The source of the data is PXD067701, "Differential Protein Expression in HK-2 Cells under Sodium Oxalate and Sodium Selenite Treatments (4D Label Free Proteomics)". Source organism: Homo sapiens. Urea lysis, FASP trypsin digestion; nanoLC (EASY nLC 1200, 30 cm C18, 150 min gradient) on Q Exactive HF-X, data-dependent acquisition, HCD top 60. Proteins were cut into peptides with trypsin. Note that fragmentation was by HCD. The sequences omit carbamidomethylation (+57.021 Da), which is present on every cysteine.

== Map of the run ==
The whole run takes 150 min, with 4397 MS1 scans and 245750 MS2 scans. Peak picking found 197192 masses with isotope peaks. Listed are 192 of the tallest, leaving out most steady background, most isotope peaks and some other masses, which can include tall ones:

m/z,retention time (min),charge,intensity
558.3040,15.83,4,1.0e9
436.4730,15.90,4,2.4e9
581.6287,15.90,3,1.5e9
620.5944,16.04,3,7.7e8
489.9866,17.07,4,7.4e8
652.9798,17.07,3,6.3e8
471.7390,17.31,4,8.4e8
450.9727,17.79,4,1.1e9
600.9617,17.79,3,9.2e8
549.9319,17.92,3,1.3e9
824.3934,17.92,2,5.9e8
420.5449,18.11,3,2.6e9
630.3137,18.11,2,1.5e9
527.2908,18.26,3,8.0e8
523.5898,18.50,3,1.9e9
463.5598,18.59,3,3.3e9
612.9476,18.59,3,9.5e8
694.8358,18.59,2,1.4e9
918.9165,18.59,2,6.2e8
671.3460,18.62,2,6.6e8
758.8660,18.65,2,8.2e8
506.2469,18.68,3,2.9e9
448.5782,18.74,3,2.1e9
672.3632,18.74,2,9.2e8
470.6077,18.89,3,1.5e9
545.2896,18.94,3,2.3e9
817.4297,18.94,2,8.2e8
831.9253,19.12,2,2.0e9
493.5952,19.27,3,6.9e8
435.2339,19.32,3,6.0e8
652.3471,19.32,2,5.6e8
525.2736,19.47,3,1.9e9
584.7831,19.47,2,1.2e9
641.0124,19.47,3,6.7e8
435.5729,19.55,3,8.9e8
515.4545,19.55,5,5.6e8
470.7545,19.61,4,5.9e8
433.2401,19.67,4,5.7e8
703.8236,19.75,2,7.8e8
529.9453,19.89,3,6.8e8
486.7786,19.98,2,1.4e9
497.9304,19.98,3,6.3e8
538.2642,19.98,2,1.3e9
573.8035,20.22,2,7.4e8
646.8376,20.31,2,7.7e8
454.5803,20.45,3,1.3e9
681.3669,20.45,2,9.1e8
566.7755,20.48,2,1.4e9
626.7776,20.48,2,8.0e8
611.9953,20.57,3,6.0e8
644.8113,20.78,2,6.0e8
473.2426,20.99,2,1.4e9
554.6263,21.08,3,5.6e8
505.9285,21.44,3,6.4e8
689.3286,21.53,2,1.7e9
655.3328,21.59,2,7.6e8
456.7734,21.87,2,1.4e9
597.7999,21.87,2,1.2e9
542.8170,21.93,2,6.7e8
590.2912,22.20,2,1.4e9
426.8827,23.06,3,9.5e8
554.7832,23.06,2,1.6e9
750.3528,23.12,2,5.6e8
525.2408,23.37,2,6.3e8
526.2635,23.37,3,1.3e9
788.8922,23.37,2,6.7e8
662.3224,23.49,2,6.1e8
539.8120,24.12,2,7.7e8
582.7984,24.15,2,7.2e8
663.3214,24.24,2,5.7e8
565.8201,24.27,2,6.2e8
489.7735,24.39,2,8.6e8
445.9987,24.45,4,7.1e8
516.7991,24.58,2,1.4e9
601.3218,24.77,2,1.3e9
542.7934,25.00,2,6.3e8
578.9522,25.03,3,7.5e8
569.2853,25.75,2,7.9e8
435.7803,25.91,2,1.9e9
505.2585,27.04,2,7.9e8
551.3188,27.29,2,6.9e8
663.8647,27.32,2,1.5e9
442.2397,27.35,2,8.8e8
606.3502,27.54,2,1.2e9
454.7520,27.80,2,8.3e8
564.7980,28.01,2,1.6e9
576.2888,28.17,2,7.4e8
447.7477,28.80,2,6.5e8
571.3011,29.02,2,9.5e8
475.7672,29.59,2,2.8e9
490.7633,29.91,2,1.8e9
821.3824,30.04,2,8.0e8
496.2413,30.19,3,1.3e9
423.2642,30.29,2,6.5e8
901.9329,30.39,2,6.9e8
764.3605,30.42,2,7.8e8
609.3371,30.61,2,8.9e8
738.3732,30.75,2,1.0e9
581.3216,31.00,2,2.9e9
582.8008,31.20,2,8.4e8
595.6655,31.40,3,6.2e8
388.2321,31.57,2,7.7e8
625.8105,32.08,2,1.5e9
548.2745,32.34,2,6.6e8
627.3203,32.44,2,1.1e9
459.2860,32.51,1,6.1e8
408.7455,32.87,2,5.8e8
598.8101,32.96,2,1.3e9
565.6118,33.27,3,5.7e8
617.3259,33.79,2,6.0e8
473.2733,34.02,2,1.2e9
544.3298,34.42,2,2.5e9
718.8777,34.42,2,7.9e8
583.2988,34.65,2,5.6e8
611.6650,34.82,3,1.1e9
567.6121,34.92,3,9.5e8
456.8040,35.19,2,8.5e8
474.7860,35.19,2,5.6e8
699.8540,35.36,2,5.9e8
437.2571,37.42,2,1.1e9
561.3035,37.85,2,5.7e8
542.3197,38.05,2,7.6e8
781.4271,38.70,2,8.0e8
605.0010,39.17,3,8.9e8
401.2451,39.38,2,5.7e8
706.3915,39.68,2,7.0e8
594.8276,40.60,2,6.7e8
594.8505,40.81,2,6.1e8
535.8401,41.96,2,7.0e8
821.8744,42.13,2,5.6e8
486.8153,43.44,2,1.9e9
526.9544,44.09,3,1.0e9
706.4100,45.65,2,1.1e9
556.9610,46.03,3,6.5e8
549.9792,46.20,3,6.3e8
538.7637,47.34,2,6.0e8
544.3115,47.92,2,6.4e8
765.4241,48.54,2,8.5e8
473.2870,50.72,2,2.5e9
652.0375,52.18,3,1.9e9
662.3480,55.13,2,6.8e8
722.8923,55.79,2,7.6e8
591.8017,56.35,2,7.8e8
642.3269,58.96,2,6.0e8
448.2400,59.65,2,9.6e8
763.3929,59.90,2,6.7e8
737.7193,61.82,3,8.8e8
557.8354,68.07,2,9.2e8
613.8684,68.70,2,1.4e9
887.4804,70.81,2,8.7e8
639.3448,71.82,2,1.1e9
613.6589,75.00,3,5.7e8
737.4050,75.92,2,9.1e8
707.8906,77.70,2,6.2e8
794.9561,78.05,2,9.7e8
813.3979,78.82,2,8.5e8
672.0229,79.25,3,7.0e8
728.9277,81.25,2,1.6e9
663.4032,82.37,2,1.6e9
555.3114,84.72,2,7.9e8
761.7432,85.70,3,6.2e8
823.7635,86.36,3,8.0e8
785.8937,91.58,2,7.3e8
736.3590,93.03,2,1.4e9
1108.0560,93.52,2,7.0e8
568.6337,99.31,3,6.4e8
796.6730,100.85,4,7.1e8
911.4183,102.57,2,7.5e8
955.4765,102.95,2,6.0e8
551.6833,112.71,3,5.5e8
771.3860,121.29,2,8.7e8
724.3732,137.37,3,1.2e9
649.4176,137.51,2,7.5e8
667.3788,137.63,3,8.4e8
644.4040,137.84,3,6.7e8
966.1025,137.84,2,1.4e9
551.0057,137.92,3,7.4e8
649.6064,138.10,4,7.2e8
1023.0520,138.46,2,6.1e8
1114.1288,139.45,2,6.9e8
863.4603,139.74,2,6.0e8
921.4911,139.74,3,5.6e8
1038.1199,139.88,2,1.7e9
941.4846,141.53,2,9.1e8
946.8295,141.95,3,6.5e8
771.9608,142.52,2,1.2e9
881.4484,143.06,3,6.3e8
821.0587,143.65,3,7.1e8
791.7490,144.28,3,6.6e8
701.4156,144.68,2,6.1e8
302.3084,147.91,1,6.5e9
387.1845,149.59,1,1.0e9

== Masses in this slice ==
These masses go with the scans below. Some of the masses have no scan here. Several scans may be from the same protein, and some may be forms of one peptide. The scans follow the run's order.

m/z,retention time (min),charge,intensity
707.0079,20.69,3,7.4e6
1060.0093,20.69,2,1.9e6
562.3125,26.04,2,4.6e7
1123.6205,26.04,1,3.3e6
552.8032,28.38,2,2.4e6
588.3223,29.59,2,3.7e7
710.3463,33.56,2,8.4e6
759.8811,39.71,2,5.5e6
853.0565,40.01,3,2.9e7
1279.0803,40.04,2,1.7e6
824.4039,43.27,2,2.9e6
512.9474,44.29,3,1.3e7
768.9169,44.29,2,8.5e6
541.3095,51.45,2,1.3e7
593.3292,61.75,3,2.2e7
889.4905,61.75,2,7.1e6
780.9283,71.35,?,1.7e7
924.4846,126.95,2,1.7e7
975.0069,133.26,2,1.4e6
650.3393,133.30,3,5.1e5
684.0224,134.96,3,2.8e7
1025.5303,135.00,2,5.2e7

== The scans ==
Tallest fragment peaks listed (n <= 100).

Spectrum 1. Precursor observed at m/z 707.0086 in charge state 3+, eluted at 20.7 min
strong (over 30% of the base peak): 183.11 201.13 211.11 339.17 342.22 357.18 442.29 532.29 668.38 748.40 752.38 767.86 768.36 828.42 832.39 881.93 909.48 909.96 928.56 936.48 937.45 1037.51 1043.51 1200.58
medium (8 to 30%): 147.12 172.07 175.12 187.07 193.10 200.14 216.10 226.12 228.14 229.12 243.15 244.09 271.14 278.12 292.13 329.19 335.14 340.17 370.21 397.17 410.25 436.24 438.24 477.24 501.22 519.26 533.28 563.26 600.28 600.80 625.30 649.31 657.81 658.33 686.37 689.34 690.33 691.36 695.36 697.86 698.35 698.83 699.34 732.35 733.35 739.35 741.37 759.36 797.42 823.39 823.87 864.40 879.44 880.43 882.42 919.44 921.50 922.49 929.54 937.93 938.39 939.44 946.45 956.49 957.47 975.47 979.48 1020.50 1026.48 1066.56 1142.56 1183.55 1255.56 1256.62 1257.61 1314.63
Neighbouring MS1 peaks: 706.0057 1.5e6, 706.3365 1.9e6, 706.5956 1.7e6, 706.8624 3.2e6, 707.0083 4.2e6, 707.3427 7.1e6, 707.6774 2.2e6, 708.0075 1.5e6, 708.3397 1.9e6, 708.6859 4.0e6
Peak identities: 147.12 is y1 | 748.40 is y7 | 879.44 is y8 | 936.48 is y9 | 1037.51 is y10 | 519.26 is y10++ | 1200.58 is y11 | 600.80 is y11++ | 1314.63 is y12 | 657.81 is y12++ | 739.35 is y13++ | 767.86 is y14++ | 832.39 is y15++ | 881.93 is y16++ | 229.12 is b2 | 357.18 is b3 | 919.44 is y9-NH3 | 1020.50 is y10-NH3 | 1183.55 is y11-NH3 | 649.31 is y12-NH3++ | 759.36 is y14-NH3++ | 823.39 is y15-H2O++ | 823.87 is y15-NH3++ | 937.45 is y17-NH3++ | 211.11 is b2-H2O | 339.17 is b3-H2O | 438.24 is b4-H2O | 201.13 is a2 | 329.19 is a3 | 335.14 is internal GYN | 768.36 is y14++ isotope
Sequence: EVQVEGYNYTGMGNSTNKK (confidence 99%)

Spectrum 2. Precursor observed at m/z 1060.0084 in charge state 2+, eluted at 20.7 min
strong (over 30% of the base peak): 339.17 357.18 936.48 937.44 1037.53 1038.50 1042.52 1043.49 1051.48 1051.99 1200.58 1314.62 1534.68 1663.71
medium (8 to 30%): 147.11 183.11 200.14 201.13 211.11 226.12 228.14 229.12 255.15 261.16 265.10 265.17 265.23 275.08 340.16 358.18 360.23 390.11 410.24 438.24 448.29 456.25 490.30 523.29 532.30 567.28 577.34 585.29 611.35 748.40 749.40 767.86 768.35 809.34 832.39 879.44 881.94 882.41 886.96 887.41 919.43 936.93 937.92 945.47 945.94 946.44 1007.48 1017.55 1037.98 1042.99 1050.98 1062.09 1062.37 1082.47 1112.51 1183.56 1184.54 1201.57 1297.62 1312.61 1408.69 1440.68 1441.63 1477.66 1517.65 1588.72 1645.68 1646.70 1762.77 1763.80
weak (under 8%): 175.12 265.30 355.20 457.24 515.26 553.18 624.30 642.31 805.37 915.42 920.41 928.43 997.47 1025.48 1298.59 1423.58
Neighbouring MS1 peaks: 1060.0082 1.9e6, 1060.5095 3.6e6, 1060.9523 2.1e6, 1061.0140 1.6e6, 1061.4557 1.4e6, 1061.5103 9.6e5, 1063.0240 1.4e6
The same neutral mass as scan 1, in a different charge state and at about the same time. Shared peaks include scan 1's y7, y8, y9, y10, y11, y12, y14++ and y15++.
Peak identities: 147.11 is y1 | 490.30 is y4 | 577.34 is y5 | 748.40 is y7 | 879.44 is y8 | 936.48 is y9 | 1037.53 is y10 | 1200.58 is y11 | 1314.62 is y12 | 1477.66 is y13 | 1534.68 is y14 | 767.86 is y14++ | 1663.71 is y15 | 832.39 is y15++ | 945.94 is y17++ | 229.12 is b2 | 357.18 is b3 | 456.25 is b4 | 585.29 is b5 | 642.31 is b6 | 805.37 is b7 | 919.43 is b8 | 1082.47 is b9 | 1183.56 is y11-NH3 | 1297.62 is y12-NH3 | 1517.65 is y14-NH3 | 1646.70 is y15-NH3 | 936.93 is y17-H2O++ | 937.44 is y17-NH3++ | 211.11 is b2-H2O | 339.17 is b3-H2O | 438.24 is b4-H2O | 567.28 is b5-H2O | 624.30 is b6-H2O | 201.13 is a2 | 1050.98 is parent-H2O++ | 1051.48 is parent-NH3++ | 200.14 is internal VQ-CO | 228.14 is internal VQ | 946.44 is y17++ isotope | 1051.99 is parent-NH3++ isotope
Sequence: EVQVEGYNYTGMGNSTNKK (confidence 99%)

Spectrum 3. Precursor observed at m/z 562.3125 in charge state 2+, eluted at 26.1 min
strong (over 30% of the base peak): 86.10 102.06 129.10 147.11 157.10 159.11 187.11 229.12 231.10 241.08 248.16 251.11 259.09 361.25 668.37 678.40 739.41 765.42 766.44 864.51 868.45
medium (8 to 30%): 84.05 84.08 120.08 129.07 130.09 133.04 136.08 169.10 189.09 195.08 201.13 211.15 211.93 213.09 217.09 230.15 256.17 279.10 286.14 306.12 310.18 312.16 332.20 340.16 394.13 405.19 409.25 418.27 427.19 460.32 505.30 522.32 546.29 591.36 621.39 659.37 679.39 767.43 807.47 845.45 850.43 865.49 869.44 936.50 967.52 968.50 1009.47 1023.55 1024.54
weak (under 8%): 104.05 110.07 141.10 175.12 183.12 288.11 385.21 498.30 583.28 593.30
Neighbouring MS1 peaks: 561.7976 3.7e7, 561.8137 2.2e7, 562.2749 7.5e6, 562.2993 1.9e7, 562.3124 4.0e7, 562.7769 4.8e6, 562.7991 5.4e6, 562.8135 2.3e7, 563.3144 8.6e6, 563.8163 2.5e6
Peak identities: 147.11 is y1 | 248.16 is y2 | 361.25 is y3 | 418.27 is y4 | 505.30 is y5 | 668.37 is y6 | 739.41 is y7 | 868.45 is y8 | 967.52 is y9 | 157.10 is b2 | 256.17 is b3 | 385.21 is b4 | 130.09 is y1-NH3 | 230.15 is y2-H2O | 850.43 is y8-H2O | 129.10 is a2 | 84.05 is E-H2O immonium | 84.08 is K-NH3 immonium | 86.10 is L/I immonium | 102.06 is E immonium | 136.08 is Y immonium
Sequence: GVVEAYSGLTK (confidence 99%)

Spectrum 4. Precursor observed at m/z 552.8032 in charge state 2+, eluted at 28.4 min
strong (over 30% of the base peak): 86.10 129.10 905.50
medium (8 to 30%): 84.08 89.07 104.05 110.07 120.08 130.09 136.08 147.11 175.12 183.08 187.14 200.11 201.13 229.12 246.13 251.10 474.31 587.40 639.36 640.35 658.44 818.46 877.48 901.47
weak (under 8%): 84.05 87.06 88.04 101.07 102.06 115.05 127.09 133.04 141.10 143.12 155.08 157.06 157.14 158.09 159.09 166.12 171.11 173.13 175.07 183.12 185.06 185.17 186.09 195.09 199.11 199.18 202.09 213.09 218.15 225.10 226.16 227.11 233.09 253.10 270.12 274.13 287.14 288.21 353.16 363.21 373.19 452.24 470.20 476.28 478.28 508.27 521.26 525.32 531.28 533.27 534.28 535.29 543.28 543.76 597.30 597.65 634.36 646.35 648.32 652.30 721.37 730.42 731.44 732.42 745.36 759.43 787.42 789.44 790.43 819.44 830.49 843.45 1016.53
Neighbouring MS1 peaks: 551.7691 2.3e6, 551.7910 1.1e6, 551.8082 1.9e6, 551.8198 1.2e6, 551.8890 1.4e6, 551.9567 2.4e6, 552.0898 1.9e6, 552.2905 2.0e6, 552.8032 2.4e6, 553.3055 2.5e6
Peak identities: 175.12 is y1 | 474.31 is y4 | 587.40 is y5 | 658.44 is y6 | 818.46 is y7 | 905.50 is y8 | 200.11 is b2 | 287.14 is b3 | 158.09 is y1-NH3 | 1016.53 is y9-NH3 | 183.08 is b2-NH3 | 270.12 is b3-NH3 | 84.05 is Q-NH3 immonium | 86.10 is L/I immonium | 101.07 is Q immonium | 133.04 is C(cam) immonium
Sequence: AQSCALSLVR (confidence 99%)

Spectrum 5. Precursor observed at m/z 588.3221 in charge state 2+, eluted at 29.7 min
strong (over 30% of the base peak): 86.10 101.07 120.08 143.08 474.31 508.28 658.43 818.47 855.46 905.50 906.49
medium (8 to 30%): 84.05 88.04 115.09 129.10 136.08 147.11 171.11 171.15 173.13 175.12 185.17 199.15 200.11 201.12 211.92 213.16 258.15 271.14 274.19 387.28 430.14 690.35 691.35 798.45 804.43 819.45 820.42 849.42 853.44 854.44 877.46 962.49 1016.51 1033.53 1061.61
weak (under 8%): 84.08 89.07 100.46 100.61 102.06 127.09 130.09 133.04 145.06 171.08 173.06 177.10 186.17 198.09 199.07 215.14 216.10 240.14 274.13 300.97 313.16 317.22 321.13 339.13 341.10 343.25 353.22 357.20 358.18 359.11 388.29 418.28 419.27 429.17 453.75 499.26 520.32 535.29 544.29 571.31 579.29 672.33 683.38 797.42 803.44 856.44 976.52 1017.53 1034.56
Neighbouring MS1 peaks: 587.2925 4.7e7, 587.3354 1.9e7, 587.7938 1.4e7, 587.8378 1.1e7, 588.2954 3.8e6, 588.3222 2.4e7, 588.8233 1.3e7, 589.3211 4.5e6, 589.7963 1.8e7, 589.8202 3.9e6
Compared with scan 4, the neutral mass is about 71.04 Da heavier. The peaks in common include that scan's y1, y4, y6, y7 and y8. Moved by the same mass: that scan's b2 to 271.14 (b3 here), b3 to 358.18 (b4 here).
Peak identities: 175.12 is y1 | 274.19 is y2 | 387.28 is y3 | 474.31 is y4 | 658.43 is y6 | 818.47 is y7 | 905.50 is y8 | 143.08 is b2 | 271.14 is b3 | 358.18 is b4 | 508.28 is y9-H2O++ | 544.29 is y10-NH3++ | 115.09 is a2 | 84.05 is Q-NH3 immonium | 86.10 is L/I immonium | 101.07 is Q immonium | 133.04 is C(cam) immonium
Sequence: AAQSCALSLVR (confidence 99%)

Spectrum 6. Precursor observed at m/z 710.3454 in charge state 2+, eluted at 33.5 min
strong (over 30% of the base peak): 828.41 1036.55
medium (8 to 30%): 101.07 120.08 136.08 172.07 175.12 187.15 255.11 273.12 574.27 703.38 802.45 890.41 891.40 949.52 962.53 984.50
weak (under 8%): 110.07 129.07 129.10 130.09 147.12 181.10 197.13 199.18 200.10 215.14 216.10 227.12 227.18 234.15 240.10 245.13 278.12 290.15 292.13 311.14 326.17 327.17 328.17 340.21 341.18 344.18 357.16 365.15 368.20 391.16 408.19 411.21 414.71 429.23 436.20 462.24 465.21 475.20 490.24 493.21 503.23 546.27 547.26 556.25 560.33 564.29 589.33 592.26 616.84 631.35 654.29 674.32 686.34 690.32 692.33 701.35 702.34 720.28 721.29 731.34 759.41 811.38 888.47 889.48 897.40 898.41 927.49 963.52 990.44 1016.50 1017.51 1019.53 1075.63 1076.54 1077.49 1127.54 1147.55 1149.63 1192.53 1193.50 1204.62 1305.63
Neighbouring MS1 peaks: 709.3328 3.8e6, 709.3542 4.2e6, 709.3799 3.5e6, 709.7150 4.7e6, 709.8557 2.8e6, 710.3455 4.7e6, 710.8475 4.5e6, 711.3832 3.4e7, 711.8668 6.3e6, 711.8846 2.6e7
Peak identities: 175.12 is y1 | 290.15 is y2 | 674.32 is y5 | 731.34 is y6 | 828.41 is y7 | 414.71 is y7++ | 927.49 is y8 | 984.50 is y9 | 1147.55 is y10 | 574.27 is y10++ | 129.07 is b2 | 216.10 is b3 | 273.12 is b4 | 493.21 is b6 | 592.26 is b7 | 811.38 is y7-NH3 | 255.11 is b4-H2O | 475.20 is b6-H2O | 101.07 is a2 | 245.13 is a4 | 465.21 is a6 | 564.29 is a7 | 701.35 is parent-H2O++ | 278.12 is internal GYG | 365.15 is internal SGYG | 136.08 is Y immonium
Sequence: GASGYGVPGPTWDR (confidence 99%)

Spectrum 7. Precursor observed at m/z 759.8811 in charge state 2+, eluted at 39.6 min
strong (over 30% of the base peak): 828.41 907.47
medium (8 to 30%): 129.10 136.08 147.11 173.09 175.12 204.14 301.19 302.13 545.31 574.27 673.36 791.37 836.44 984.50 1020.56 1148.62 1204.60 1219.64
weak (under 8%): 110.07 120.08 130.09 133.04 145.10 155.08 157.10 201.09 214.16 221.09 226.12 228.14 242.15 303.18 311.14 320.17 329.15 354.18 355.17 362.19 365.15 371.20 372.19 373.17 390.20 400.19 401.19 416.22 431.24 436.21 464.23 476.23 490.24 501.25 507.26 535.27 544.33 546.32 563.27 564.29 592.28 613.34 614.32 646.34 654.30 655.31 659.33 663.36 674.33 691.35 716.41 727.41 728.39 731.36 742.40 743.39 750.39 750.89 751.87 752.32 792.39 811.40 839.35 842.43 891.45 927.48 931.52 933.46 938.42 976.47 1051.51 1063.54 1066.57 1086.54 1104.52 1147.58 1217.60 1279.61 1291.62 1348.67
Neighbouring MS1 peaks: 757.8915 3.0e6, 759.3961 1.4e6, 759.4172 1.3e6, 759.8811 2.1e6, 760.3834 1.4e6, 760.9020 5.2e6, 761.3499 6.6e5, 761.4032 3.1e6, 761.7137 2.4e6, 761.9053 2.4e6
Compared with scan 6, the neutral mass is about 99.07 Da heavier. The peaks in common include scan 6's y1, y5, y6, y7, y8 and y9. Moved by the same mass: that scan's b2 to 228.14 (b3 here), b4 to 372.19 (b5 here), b6 to 592.28 (b7 here).
Peak identities: 175.12 is y1 | 476.23 is y3 | 674.33 is y5 | 731.36 is y6 | 828.41 is y7 | 927.48 is y8 | 984.50 is y9 | 1147.58 is y10 | 1204.60 is y11 | 1291.62 is y12 | 157.10 is b2 | 228.14 is b3 | 372.19 is b5 | 592.28 is b7 | 691.35 is b8 | 574.27 is b7-H2O | 129.10 is a2 | 564.29 is a7 | 663.36 is a8 | 750.89 is parent-H2O++ | 320.17 is internal YGV | 365.15 is internal SGYG | 654.30 is internal PGPTWD | 136.08 is Y immonium
Sequence: VGASGYGVPGPTWDR (confidence 99%)

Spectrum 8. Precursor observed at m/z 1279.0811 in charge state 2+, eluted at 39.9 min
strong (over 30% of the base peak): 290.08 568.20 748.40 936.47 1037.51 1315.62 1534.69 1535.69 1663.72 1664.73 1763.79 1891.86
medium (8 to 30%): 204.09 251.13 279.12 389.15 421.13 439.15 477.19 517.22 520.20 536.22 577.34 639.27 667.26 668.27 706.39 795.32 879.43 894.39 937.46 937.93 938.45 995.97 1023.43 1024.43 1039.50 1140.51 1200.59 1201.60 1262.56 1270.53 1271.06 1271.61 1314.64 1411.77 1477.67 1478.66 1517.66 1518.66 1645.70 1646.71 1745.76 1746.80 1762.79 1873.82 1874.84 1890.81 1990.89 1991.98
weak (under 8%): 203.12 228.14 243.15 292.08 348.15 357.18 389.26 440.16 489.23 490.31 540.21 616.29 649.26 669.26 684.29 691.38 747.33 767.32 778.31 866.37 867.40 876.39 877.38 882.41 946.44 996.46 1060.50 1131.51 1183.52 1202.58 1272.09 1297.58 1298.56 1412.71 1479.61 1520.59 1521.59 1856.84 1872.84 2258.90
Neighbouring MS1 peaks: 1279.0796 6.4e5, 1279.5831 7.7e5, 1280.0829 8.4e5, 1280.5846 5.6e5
Against scan 1, the neutral mass is about 438.14 Da heavier. Recurring here: that scan's y7, y8, y9 and y10. Moved by the same mass: that scan's b2 to 667.26 (b5 here), b3 to 795.32 (b6 here).
Peak identities: 490.31 is y4 | 577.34 is y5 | 691.38 is y6 | 748.40 is y7 | 879.43 is y8 | 936.47 is y9 | 1037.51 is y10 | 1477.67 is y13 | 1534.69 is y14 | 1663.72 is y15 | 1762.79 is y16 | 279.12 is b2 | 439.15 is b3 | 568.20 is b4 | 667.26 is b5 | 795.32 is b6 | 894.39 is b7 | 1023.43 is b8 | 1520.59 is b12 | 1183.52 is y11-NH3 | 1297.58 is y12-NH3 | 1517.66 is y14-NH3 | 1645.70 is y15-H2O | 1646.71 is y15-NH3 | 1745.76 is y16-NH3 | 1872.84 is y17-H2O | 1873.82 is y17-NH3 | 1131.51 is y20-NH3++ | 649.26 is b5-H2O | 876.39 is b7-H2O | 251.13 is a2 | 767.32 is a6 | 1270.53 is parent-NH3++ | 1478.66 is y13 isotope | 1518.66 is y14-NH3 isotope | 1521.59 is b12 isotope | 1535.69 is y14 isotope | 1664.73 is y15 isotope | 1763.79 is y16 isotope
Sequence: FMCEVQVEGYNYTGMGNSTNKK (confidence 99%)

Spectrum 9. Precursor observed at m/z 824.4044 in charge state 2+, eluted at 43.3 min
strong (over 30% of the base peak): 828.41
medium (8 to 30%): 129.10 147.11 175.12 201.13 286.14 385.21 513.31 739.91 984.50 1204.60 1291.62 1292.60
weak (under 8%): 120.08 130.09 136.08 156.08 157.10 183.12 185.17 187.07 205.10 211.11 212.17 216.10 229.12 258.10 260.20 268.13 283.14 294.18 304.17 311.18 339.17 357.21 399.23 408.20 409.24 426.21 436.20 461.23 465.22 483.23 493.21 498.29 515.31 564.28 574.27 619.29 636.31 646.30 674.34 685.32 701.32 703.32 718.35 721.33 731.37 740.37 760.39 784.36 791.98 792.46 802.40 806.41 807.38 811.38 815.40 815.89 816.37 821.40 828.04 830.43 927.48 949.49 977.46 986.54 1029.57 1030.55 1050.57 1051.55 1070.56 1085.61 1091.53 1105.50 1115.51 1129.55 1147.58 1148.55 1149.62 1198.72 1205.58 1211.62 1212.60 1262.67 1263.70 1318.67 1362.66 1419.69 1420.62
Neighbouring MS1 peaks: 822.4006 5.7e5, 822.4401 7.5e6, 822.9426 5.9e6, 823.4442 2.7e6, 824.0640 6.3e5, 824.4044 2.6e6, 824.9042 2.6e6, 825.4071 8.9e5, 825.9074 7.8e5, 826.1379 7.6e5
Compared with scan 7, this peptide measures about 129.05 Da heavier. The peaks in common include that scan's y1, y5, y7, y8, y9, y10, y11 and y12. Shifted by that mass: scan 7's b2 to 286.14 (b3 here), b7 to 721.33 (b8 here).
Peak identities: 175.12 is y1 | 674.34 is y5 | 828.41 is y7 | 927.48 is y8 | 984.50 is y9 | 1147.58 is y10 | 1204.60 is y11 | 1291.62 is y12 | 1362.66 is y13 | 1419.69 is y14 | 229.12 is b2 | 286.14 is b3 | 721.33 is b8 | 811.38 is y7-NH3 | 1129.55 is y10-H2O | 211.11 is b2-H2O | 268.13 is b3-H2O | 339.17 is b4-H2O | 426.21 is b5-H2O | 483.23 is b6-H2O | 646.30 is b7-H2O | 703.32 is b8-H2O | 802.40 is b9-H2O | 201.13 is a2 | 815.40 is parent-H2O++ | 815.89 is parent-NH3++ | 129.10 is internal VG-CO | 157.10 is internal VG | 216.10 is internal GAS | 311.18 is internal GVPG | 136.08 is Y immonium
Sequence: EVGASGYGVPGPTWDR (confidence 99%)

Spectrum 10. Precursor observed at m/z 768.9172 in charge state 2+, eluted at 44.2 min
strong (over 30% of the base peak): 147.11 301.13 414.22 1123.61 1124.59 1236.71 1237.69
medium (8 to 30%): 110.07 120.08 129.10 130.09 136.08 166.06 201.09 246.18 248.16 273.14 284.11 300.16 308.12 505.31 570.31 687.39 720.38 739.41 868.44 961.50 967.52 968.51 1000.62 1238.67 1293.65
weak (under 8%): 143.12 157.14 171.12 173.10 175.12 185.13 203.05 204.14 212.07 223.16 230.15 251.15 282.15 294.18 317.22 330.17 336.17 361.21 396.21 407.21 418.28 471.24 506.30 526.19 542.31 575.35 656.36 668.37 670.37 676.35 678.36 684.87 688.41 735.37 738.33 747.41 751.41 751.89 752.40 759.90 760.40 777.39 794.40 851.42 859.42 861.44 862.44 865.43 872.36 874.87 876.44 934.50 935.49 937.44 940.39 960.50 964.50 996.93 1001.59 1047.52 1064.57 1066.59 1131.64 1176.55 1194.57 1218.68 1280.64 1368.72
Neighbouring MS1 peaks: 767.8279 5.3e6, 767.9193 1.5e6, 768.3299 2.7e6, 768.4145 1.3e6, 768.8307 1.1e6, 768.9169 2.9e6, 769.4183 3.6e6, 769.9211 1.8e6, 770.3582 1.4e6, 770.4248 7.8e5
Compared with scan 3, this peptide measures about 413.21 Da heavier. Recurring here: scan 3's y1, y2, y4, y5, y6, y7, y8 and y9. Shifted by that mass: scan 3's b2 to 570.31 (b5 here).
Peak identities: 147.11 is y1 | 248.16 is y2 | 418.28 is y4 | 505.31 is y5 | 668.37 is y6 | 739.41 is y7 | 868.44 is y8 | 967.52 is y9 | 1066.59 is y10 | 1123.61 is y11 | 1236.71 is y12 | 687.39 is y13++ | 301.13 is b2 | 414.22 is b3 | 471.24 is b4 | 570.31 is b5 | 129.10 is y1-H2O | 130.09 is y1-NH3 | 230.15 is y2-H2O | 851.42 is y8-NH3 | 1218.68 is y12-H2O | 396.21 is b3-H2O | 273.14 is a2 | 542.31 is a5 | 759.90 is parent-H2O++ | 760.40 is parent-NH3++ | 143.12 is internal LG-CO | 171.12 is internal LG | 173.10 is internal EA-CO | 201.09 is internal EA | 223.16 is internal HL-CO | 251.15 is internal HL | 282.15 is internal VEA-H2O | 300.16 is internal VEA | 110.07 is H immonium | 136.08 is Y immonium
Sequence: YHLGVVEAYSGLTK (confidence 99%)

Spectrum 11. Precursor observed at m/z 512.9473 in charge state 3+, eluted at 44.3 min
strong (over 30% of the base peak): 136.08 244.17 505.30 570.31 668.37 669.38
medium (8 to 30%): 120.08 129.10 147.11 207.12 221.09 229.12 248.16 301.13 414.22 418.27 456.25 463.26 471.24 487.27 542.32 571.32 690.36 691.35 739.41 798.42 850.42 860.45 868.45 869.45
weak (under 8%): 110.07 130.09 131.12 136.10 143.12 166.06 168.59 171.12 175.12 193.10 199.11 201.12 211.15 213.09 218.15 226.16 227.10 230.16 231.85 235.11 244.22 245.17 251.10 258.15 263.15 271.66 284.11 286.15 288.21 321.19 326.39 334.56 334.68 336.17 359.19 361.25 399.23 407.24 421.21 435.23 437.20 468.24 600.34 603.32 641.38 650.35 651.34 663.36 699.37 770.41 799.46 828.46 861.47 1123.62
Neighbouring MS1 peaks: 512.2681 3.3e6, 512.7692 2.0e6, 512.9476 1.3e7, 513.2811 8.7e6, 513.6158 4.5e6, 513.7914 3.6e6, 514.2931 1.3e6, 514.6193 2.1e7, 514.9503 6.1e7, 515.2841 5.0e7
Same neutral mass as scan 10, at another charge and at about the same time. Shared peaks include that scan's y1, y2, y4, y5, y6, y7, y8 and y11.
Peak identities: 147.11 is y1 | 248.16 is y2 | 361.25 is y3 | 418.27 is y4 | 505.30 is y5 | 668.37 is y6 | 739.41 is y7 | 868.45 is y8 | 1123.62 is y11 | 301.13 is b2 | 414.22 is b3 | 471.24 is b4 | 570.31 is b5 | 669.38 is b6 | 798.42 is b7 | 869.45 is b8 | 435.23 is b8++ | 129.10 is y1-H2O | 130.09 is y1-NH3 | 230.16 is y2-H2O | 201.12 is y4-NH3++ | 650.35 is y6-H2O | 651.34 is y6-NH3 | 850.42 is y8-H2O | 542.32 is a5 | 641.38 is a6 | 143.12 is internal LG-CO | 171.12 is internal LG | 207.12 is internal AY-CO | 229.12 is internal VE | 235.11 is internal AY | 251.10 is internal YS | 258.15 is internal SGL | 359.19 is internal SGLT | 399.23 is internal VVEA | 407.24 is internal HLGV | 421.21 is internal YSGL | 110.07 is H immonium | 136.08 is Y immonium
Sequence: YHLGVVEAYSGLTK (confidence 99%)

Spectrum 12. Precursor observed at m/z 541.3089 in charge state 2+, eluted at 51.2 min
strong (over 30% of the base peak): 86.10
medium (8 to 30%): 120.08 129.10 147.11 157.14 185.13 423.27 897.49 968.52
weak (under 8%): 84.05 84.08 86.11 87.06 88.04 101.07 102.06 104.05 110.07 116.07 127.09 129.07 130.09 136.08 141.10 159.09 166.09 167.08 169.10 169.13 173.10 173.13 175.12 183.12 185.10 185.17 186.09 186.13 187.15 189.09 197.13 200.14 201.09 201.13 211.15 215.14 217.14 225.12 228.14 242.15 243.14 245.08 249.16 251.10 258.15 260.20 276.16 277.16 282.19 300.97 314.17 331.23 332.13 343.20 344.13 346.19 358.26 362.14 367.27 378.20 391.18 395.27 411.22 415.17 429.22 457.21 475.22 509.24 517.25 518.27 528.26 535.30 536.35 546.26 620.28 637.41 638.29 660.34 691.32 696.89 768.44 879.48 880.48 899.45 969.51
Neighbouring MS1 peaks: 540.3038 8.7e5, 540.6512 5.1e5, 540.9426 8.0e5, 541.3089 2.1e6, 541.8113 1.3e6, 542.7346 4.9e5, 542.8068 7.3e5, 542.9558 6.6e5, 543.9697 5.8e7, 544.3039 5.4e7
Peak identities: 147.11 is y1 | 260.20 is y2 | 423.27 is y3 | 536.35 is y4 | 768.44 is y6 | 897.49 is y7 | 968.52 is y8 | 185.13 is b2 | 314.17 is b3 | 546.26 is b5 | 129.10 is y1-H2O | 130.09 is y1-NH3 | 879.48 is y7-H2O | 528.26 is b5-H2O | 157.14 is a2 | 518.27 is a5 | 187.15 is internal TI-CO | 197.13 is internal TI-H2O | 201.09 is internal AE | 215.14 is internal TI | 249.16 is internal IY-CO | 277.16 is internal IY | 332.13 is internal AEM | 346.19 is internal MTI | 362.14 is internal EMT | 84.05 is E-H2O immonium | 84.08 is K-NH3 immonium | 86.10 is L/I immonium | 102.06 is E immonium | 104.05 is M immonium | 136.08 is Y immonium
Sequence: IAEMTIYIK (confidence 99%)

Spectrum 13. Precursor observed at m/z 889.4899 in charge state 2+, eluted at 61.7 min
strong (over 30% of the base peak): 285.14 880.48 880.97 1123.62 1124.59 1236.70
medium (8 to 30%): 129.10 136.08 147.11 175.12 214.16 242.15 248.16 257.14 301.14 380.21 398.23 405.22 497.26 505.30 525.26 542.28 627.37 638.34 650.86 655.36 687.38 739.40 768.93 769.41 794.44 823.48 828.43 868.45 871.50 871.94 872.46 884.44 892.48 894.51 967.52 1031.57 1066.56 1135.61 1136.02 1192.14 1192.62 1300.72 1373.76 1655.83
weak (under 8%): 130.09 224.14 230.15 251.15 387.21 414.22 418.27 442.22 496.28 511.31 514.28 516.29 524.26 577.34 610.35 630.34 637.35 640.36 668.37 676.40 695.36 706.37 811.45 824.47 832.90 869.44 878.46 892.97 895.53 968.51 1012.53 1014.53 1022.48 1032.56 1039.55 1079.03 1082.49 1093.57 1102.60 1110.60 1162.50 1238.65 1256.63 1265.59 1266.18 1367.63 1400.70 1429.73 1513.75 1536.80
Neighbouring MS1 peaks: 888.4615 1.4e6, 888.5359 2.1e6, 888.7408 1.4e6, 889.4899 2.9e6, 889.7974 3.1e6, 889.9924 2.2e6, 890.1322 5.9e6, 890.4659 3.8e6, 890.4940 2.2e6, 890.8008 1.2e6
Compared with scan 11, the neutral mass is about 241.15 Da heavier. The peaks in common include scan 11's y1, y2, y4, y5, y6, y7, y8 and y11. Moved by the same mass: scan 11's b2 to 542.28 (b4 here), b3 to 655.36 (b5 here), b5 to 811.45 (b7 here), b8 to 1110.60 (b10 here).
Peak identities: 147.11 is y1 | 248.16 is y2 | 418.27 is y4 | 505.30 is y5 | 668.37 is y6 | 739.40 is y7 | 868.45 is y8 | 967.52 is y9 | 1123.62 is y11 | 1236.70 is y12 | 1373.76 is y13 | 687.38 is y13++ | 242.15 is b2 | 405.22 is b3 | 542.28 is b4 | 655.36 is b5 | 811.45 is b7 | 1110.60 is b10 | 129.10 is y1-H2O | 130.09 is y1-NH3 | 230.15 is y2-H2O | 224.14 is b2-H2O | 387.21 is b3-H2O | 524.26 is b4-H2O | 525.26 is b4-NH3 | 637.35 is b5-H2O | 638.34 is b5-NH3 | 695.36 is b6-NH3 | 1400.70 is b13-NH3 | 214.16 is a2 | 514.28 is a4 | 627.37 is a5 | 880.48 is parent-H2O++ | 880.97 is parent-NH3++ | 251.15 is internal HL | 301.14 is internal YH | 414.22 is internal LYH | 136.08 is Y immonium
Sequence: QLYHLGVVEAYSGLTK (confidence 99%)

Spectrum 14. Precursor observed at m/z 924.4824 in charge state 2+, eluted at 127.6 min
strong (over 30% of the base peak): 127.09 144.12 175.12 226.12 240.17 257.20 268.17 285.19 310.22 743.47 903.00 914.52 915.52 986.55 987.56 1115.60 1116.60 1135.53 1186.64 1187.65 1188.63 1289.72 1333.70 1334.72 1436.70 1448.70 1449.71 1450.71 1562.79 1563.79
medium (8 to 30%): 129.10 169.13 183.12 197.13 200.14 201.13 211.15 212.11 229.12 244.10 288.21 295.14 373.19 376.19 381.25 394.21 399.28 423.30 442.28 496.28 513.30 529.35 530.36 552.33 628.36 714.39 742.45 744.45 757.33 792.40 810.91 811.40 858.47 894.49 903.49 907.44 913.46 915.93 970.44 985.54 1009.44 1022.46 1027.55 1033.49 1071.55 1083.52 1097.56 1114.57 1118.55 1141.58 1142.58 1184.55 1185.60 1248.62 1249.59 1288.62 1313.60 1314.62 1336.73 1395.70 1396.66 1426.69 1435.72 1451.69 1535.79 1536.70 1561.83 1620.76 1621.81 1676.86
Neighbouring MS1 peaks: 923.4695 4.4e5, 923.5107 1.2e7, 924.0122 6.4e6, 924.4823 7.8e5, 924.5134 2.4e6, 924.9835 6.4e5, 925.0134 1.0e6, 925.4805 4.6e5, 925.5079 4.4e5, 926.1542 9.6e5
Peak identities: 175.12 is y1 | 792.40 is y6 | 907.44 is y7 | 1022.46 is y8 | 1135.53 is y9 | 1248.62 is y10 | 1395.70 is y11 | 810.91 is y13++ | 1185.60 is b10-H2O | 200.14 is a2
Sequence: QVPQFILDDFIQNDR (confidence 85%); or none of these (confidence 15%)

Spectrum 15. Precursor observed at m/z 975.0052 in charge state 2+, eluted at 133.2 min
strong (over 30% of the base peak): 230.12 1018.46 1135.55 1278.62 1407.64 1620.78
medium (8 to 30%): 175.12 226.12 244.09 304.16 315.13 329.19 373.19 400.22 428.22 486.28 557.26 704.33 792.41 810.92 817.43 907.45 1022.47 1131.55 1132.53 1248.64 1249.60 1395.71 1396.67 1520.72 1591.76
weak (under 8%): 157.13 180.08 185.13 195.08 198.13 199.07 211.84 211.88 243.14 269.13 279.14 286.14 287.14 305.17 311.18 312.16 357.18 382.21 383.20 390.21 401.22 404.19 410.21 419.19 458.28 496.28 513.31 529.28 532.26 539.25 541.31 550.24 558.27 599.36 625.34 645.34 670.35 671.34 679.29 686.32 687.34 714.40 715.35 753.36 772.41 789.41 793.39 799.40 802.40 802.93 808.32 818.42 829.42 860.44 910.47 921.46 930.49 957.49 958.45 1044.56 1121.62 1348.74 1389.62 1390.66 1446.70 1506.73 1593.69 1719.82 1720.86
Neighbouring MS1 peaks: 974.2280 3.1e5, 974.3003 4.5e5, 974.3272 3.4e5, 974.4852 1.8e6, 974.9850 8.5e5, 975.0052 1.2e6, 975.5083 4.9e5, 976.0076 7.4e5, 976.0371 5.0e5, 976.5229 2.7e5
Relative to scan 14, the neutral mass is about 101.05 Da heavier. Shared peaks include scan 14's y1, y6, y7, y8, y9, y10, y11 and y13++.
Peak identities: 175.12 is y1 | 404.19 is y3 | 532.26 is y4 | 645.34 is y5 | 792.41 is y6 | 907.45 is y7 | 1022.47 is y8 | 1135.55 is y9 | 1248.64 is y10 | 1395.71 is y11 | 810.92 is y13++ | 860.44 is y14++ | 230.12 is b2 | 329.19 is b3 | 1506.73 is y12-NH3 | 802.40 is y13-NH3++ | 311.18 is b3-H2O | 312.16 is b3-NH3 | 373.19 is internal PQF | 486.28 is internal PQFI | 599.36 is internal PQFIL | 714.40 is internal PQFILD
Sequence: TQVPQFILDDFIQNDR (confidence 99%)

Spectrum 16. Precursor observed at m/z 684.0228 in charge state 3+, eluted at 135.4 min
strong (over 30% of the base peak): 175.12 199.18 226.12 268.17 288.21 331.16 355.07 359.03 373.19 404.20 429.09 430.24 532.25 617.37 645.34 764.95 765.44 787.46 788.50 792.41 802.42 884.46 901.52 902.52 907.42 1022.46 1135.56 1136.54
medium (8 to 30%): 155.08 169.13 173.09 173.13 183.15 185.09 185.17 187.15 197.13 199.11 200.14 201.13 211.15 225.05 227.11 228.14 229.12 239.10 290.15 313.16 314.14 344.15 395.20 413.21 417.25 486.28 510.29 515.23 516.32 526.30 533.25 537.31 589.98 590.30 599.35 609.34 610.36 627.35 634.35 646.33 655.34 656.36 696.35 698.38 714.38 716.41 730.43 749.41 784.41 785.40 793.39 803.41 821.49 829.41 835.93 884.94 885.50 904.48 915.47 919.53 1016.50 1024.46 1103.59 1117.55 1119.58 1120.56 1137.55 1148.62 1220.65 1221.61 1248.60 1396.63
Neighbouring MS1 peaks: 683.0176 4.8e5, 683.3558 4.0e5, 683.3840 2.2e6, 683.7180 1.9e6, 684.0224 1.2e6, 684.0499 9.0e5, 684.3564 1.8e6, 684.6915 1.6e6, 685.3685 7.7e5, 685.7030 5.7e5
Compared with scan 15, the neutral mass is about 101.05 Da heavier. Shared peaks include scan 15's y1, y3, y4, y5, y6, y8 and y9. Shifted by that mass: scan 15's b2 to 331.16 (b3 here), b3 to 430.24 (b4 here).
Peak identities: 175.12 is y1 | 290.15 is y2 | 404.20 is y3 | 532.25 is y4 | 645.34 is y5 | 792.41 is y6 | 907.42 is y7 | 1022.46 is y8 | 1135.56 is y9 | 1248.60 is y10 | 331.16 is b3 | 430.24 is b4 | 655.34 is b6 | 802.42 is b7 | 515.23 is y4-NH3 | 1117.55 is y9-H2O | 915.47 is y15-H2O++ | 185.09 is b2-H2O | 313.16 is b3-H2O | 314.14 is b3-NH3 | 413.21 is b4-NH3 | 784.41 is b7-H2O | 785.40 is b7-NH3 | 627.35 is a6 | 373.19 is internal PQF | 486.28 is internal PQFI
Sequence: TTQVPQFILDDFIQNDR (confidence 99%)

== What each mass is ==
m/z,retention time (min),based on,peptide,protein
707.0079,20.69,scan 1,EVQVEGYNYTGMGNSTNKK,DHX9
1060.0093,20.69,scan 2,EVQVEGYNYTGMGNSTNKK,DHX9
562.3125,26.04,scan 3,GVVEAYSGLTK,DHX9
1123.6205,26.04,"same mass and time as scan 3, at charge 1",GVVEAYSGLTK,DHX9
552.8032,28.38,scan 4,AQSCALSLVR,DHX9
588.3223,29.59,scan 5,AAQSCALSLVR,DHX9
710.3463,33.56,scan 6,GASGYGVPGPTWDR,DHX9
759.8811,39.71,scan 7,VGASGYGVPGPTWDR,DHX9
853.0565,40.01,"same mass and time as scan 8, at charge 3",FMCEVQVEGYNYTGMGNSTNKK,DHX9
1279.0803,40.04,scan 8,FMCEVQVEGYNYTGMGNSTNKK,DHX9
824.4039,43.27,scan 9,EVGASGYGVPGPTWDR,DHX9
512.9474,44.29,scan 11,YHLGVVEAYSGLTK,DHX9
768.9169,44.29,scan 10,YHLGVVEAYSGLTK,DHX9
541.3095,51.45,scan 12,IAEMTIYIK,DHX9
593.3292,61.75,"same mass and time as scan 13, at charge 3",QLYHLGVVEAYSGLTK,DHX9
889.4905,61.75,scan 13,QLYHLGVVEAYSGLTK,DHX9
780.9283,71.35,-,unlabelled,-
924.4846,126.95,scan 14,QVPQFILDDFIQNDR,DHX9
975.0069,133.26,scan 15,TQVPQFILDDFIQNDR,DHX9
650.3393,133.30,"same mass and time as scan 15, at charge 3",TQVPQFILDDFIQNDR,DHX9
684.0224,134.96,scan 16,TTQVPQFILDDFIQNDR,DHX9
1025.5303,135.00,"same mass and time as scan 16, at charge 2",TTQVPQFILDDFIQNDR,DHX9

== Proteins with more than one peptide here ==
- Scans 1, 2, 3, 4, 5, 6, 7, 8, 9, 10, 11, 12, 13, 14, 15 and 16: 14 peptides of ATP-dependent RNA helicase A (DHX9, Q08211). These scans cover residues 34-55, 126-141, 212-220, 238-264 and 418-434 of its 1270 residues.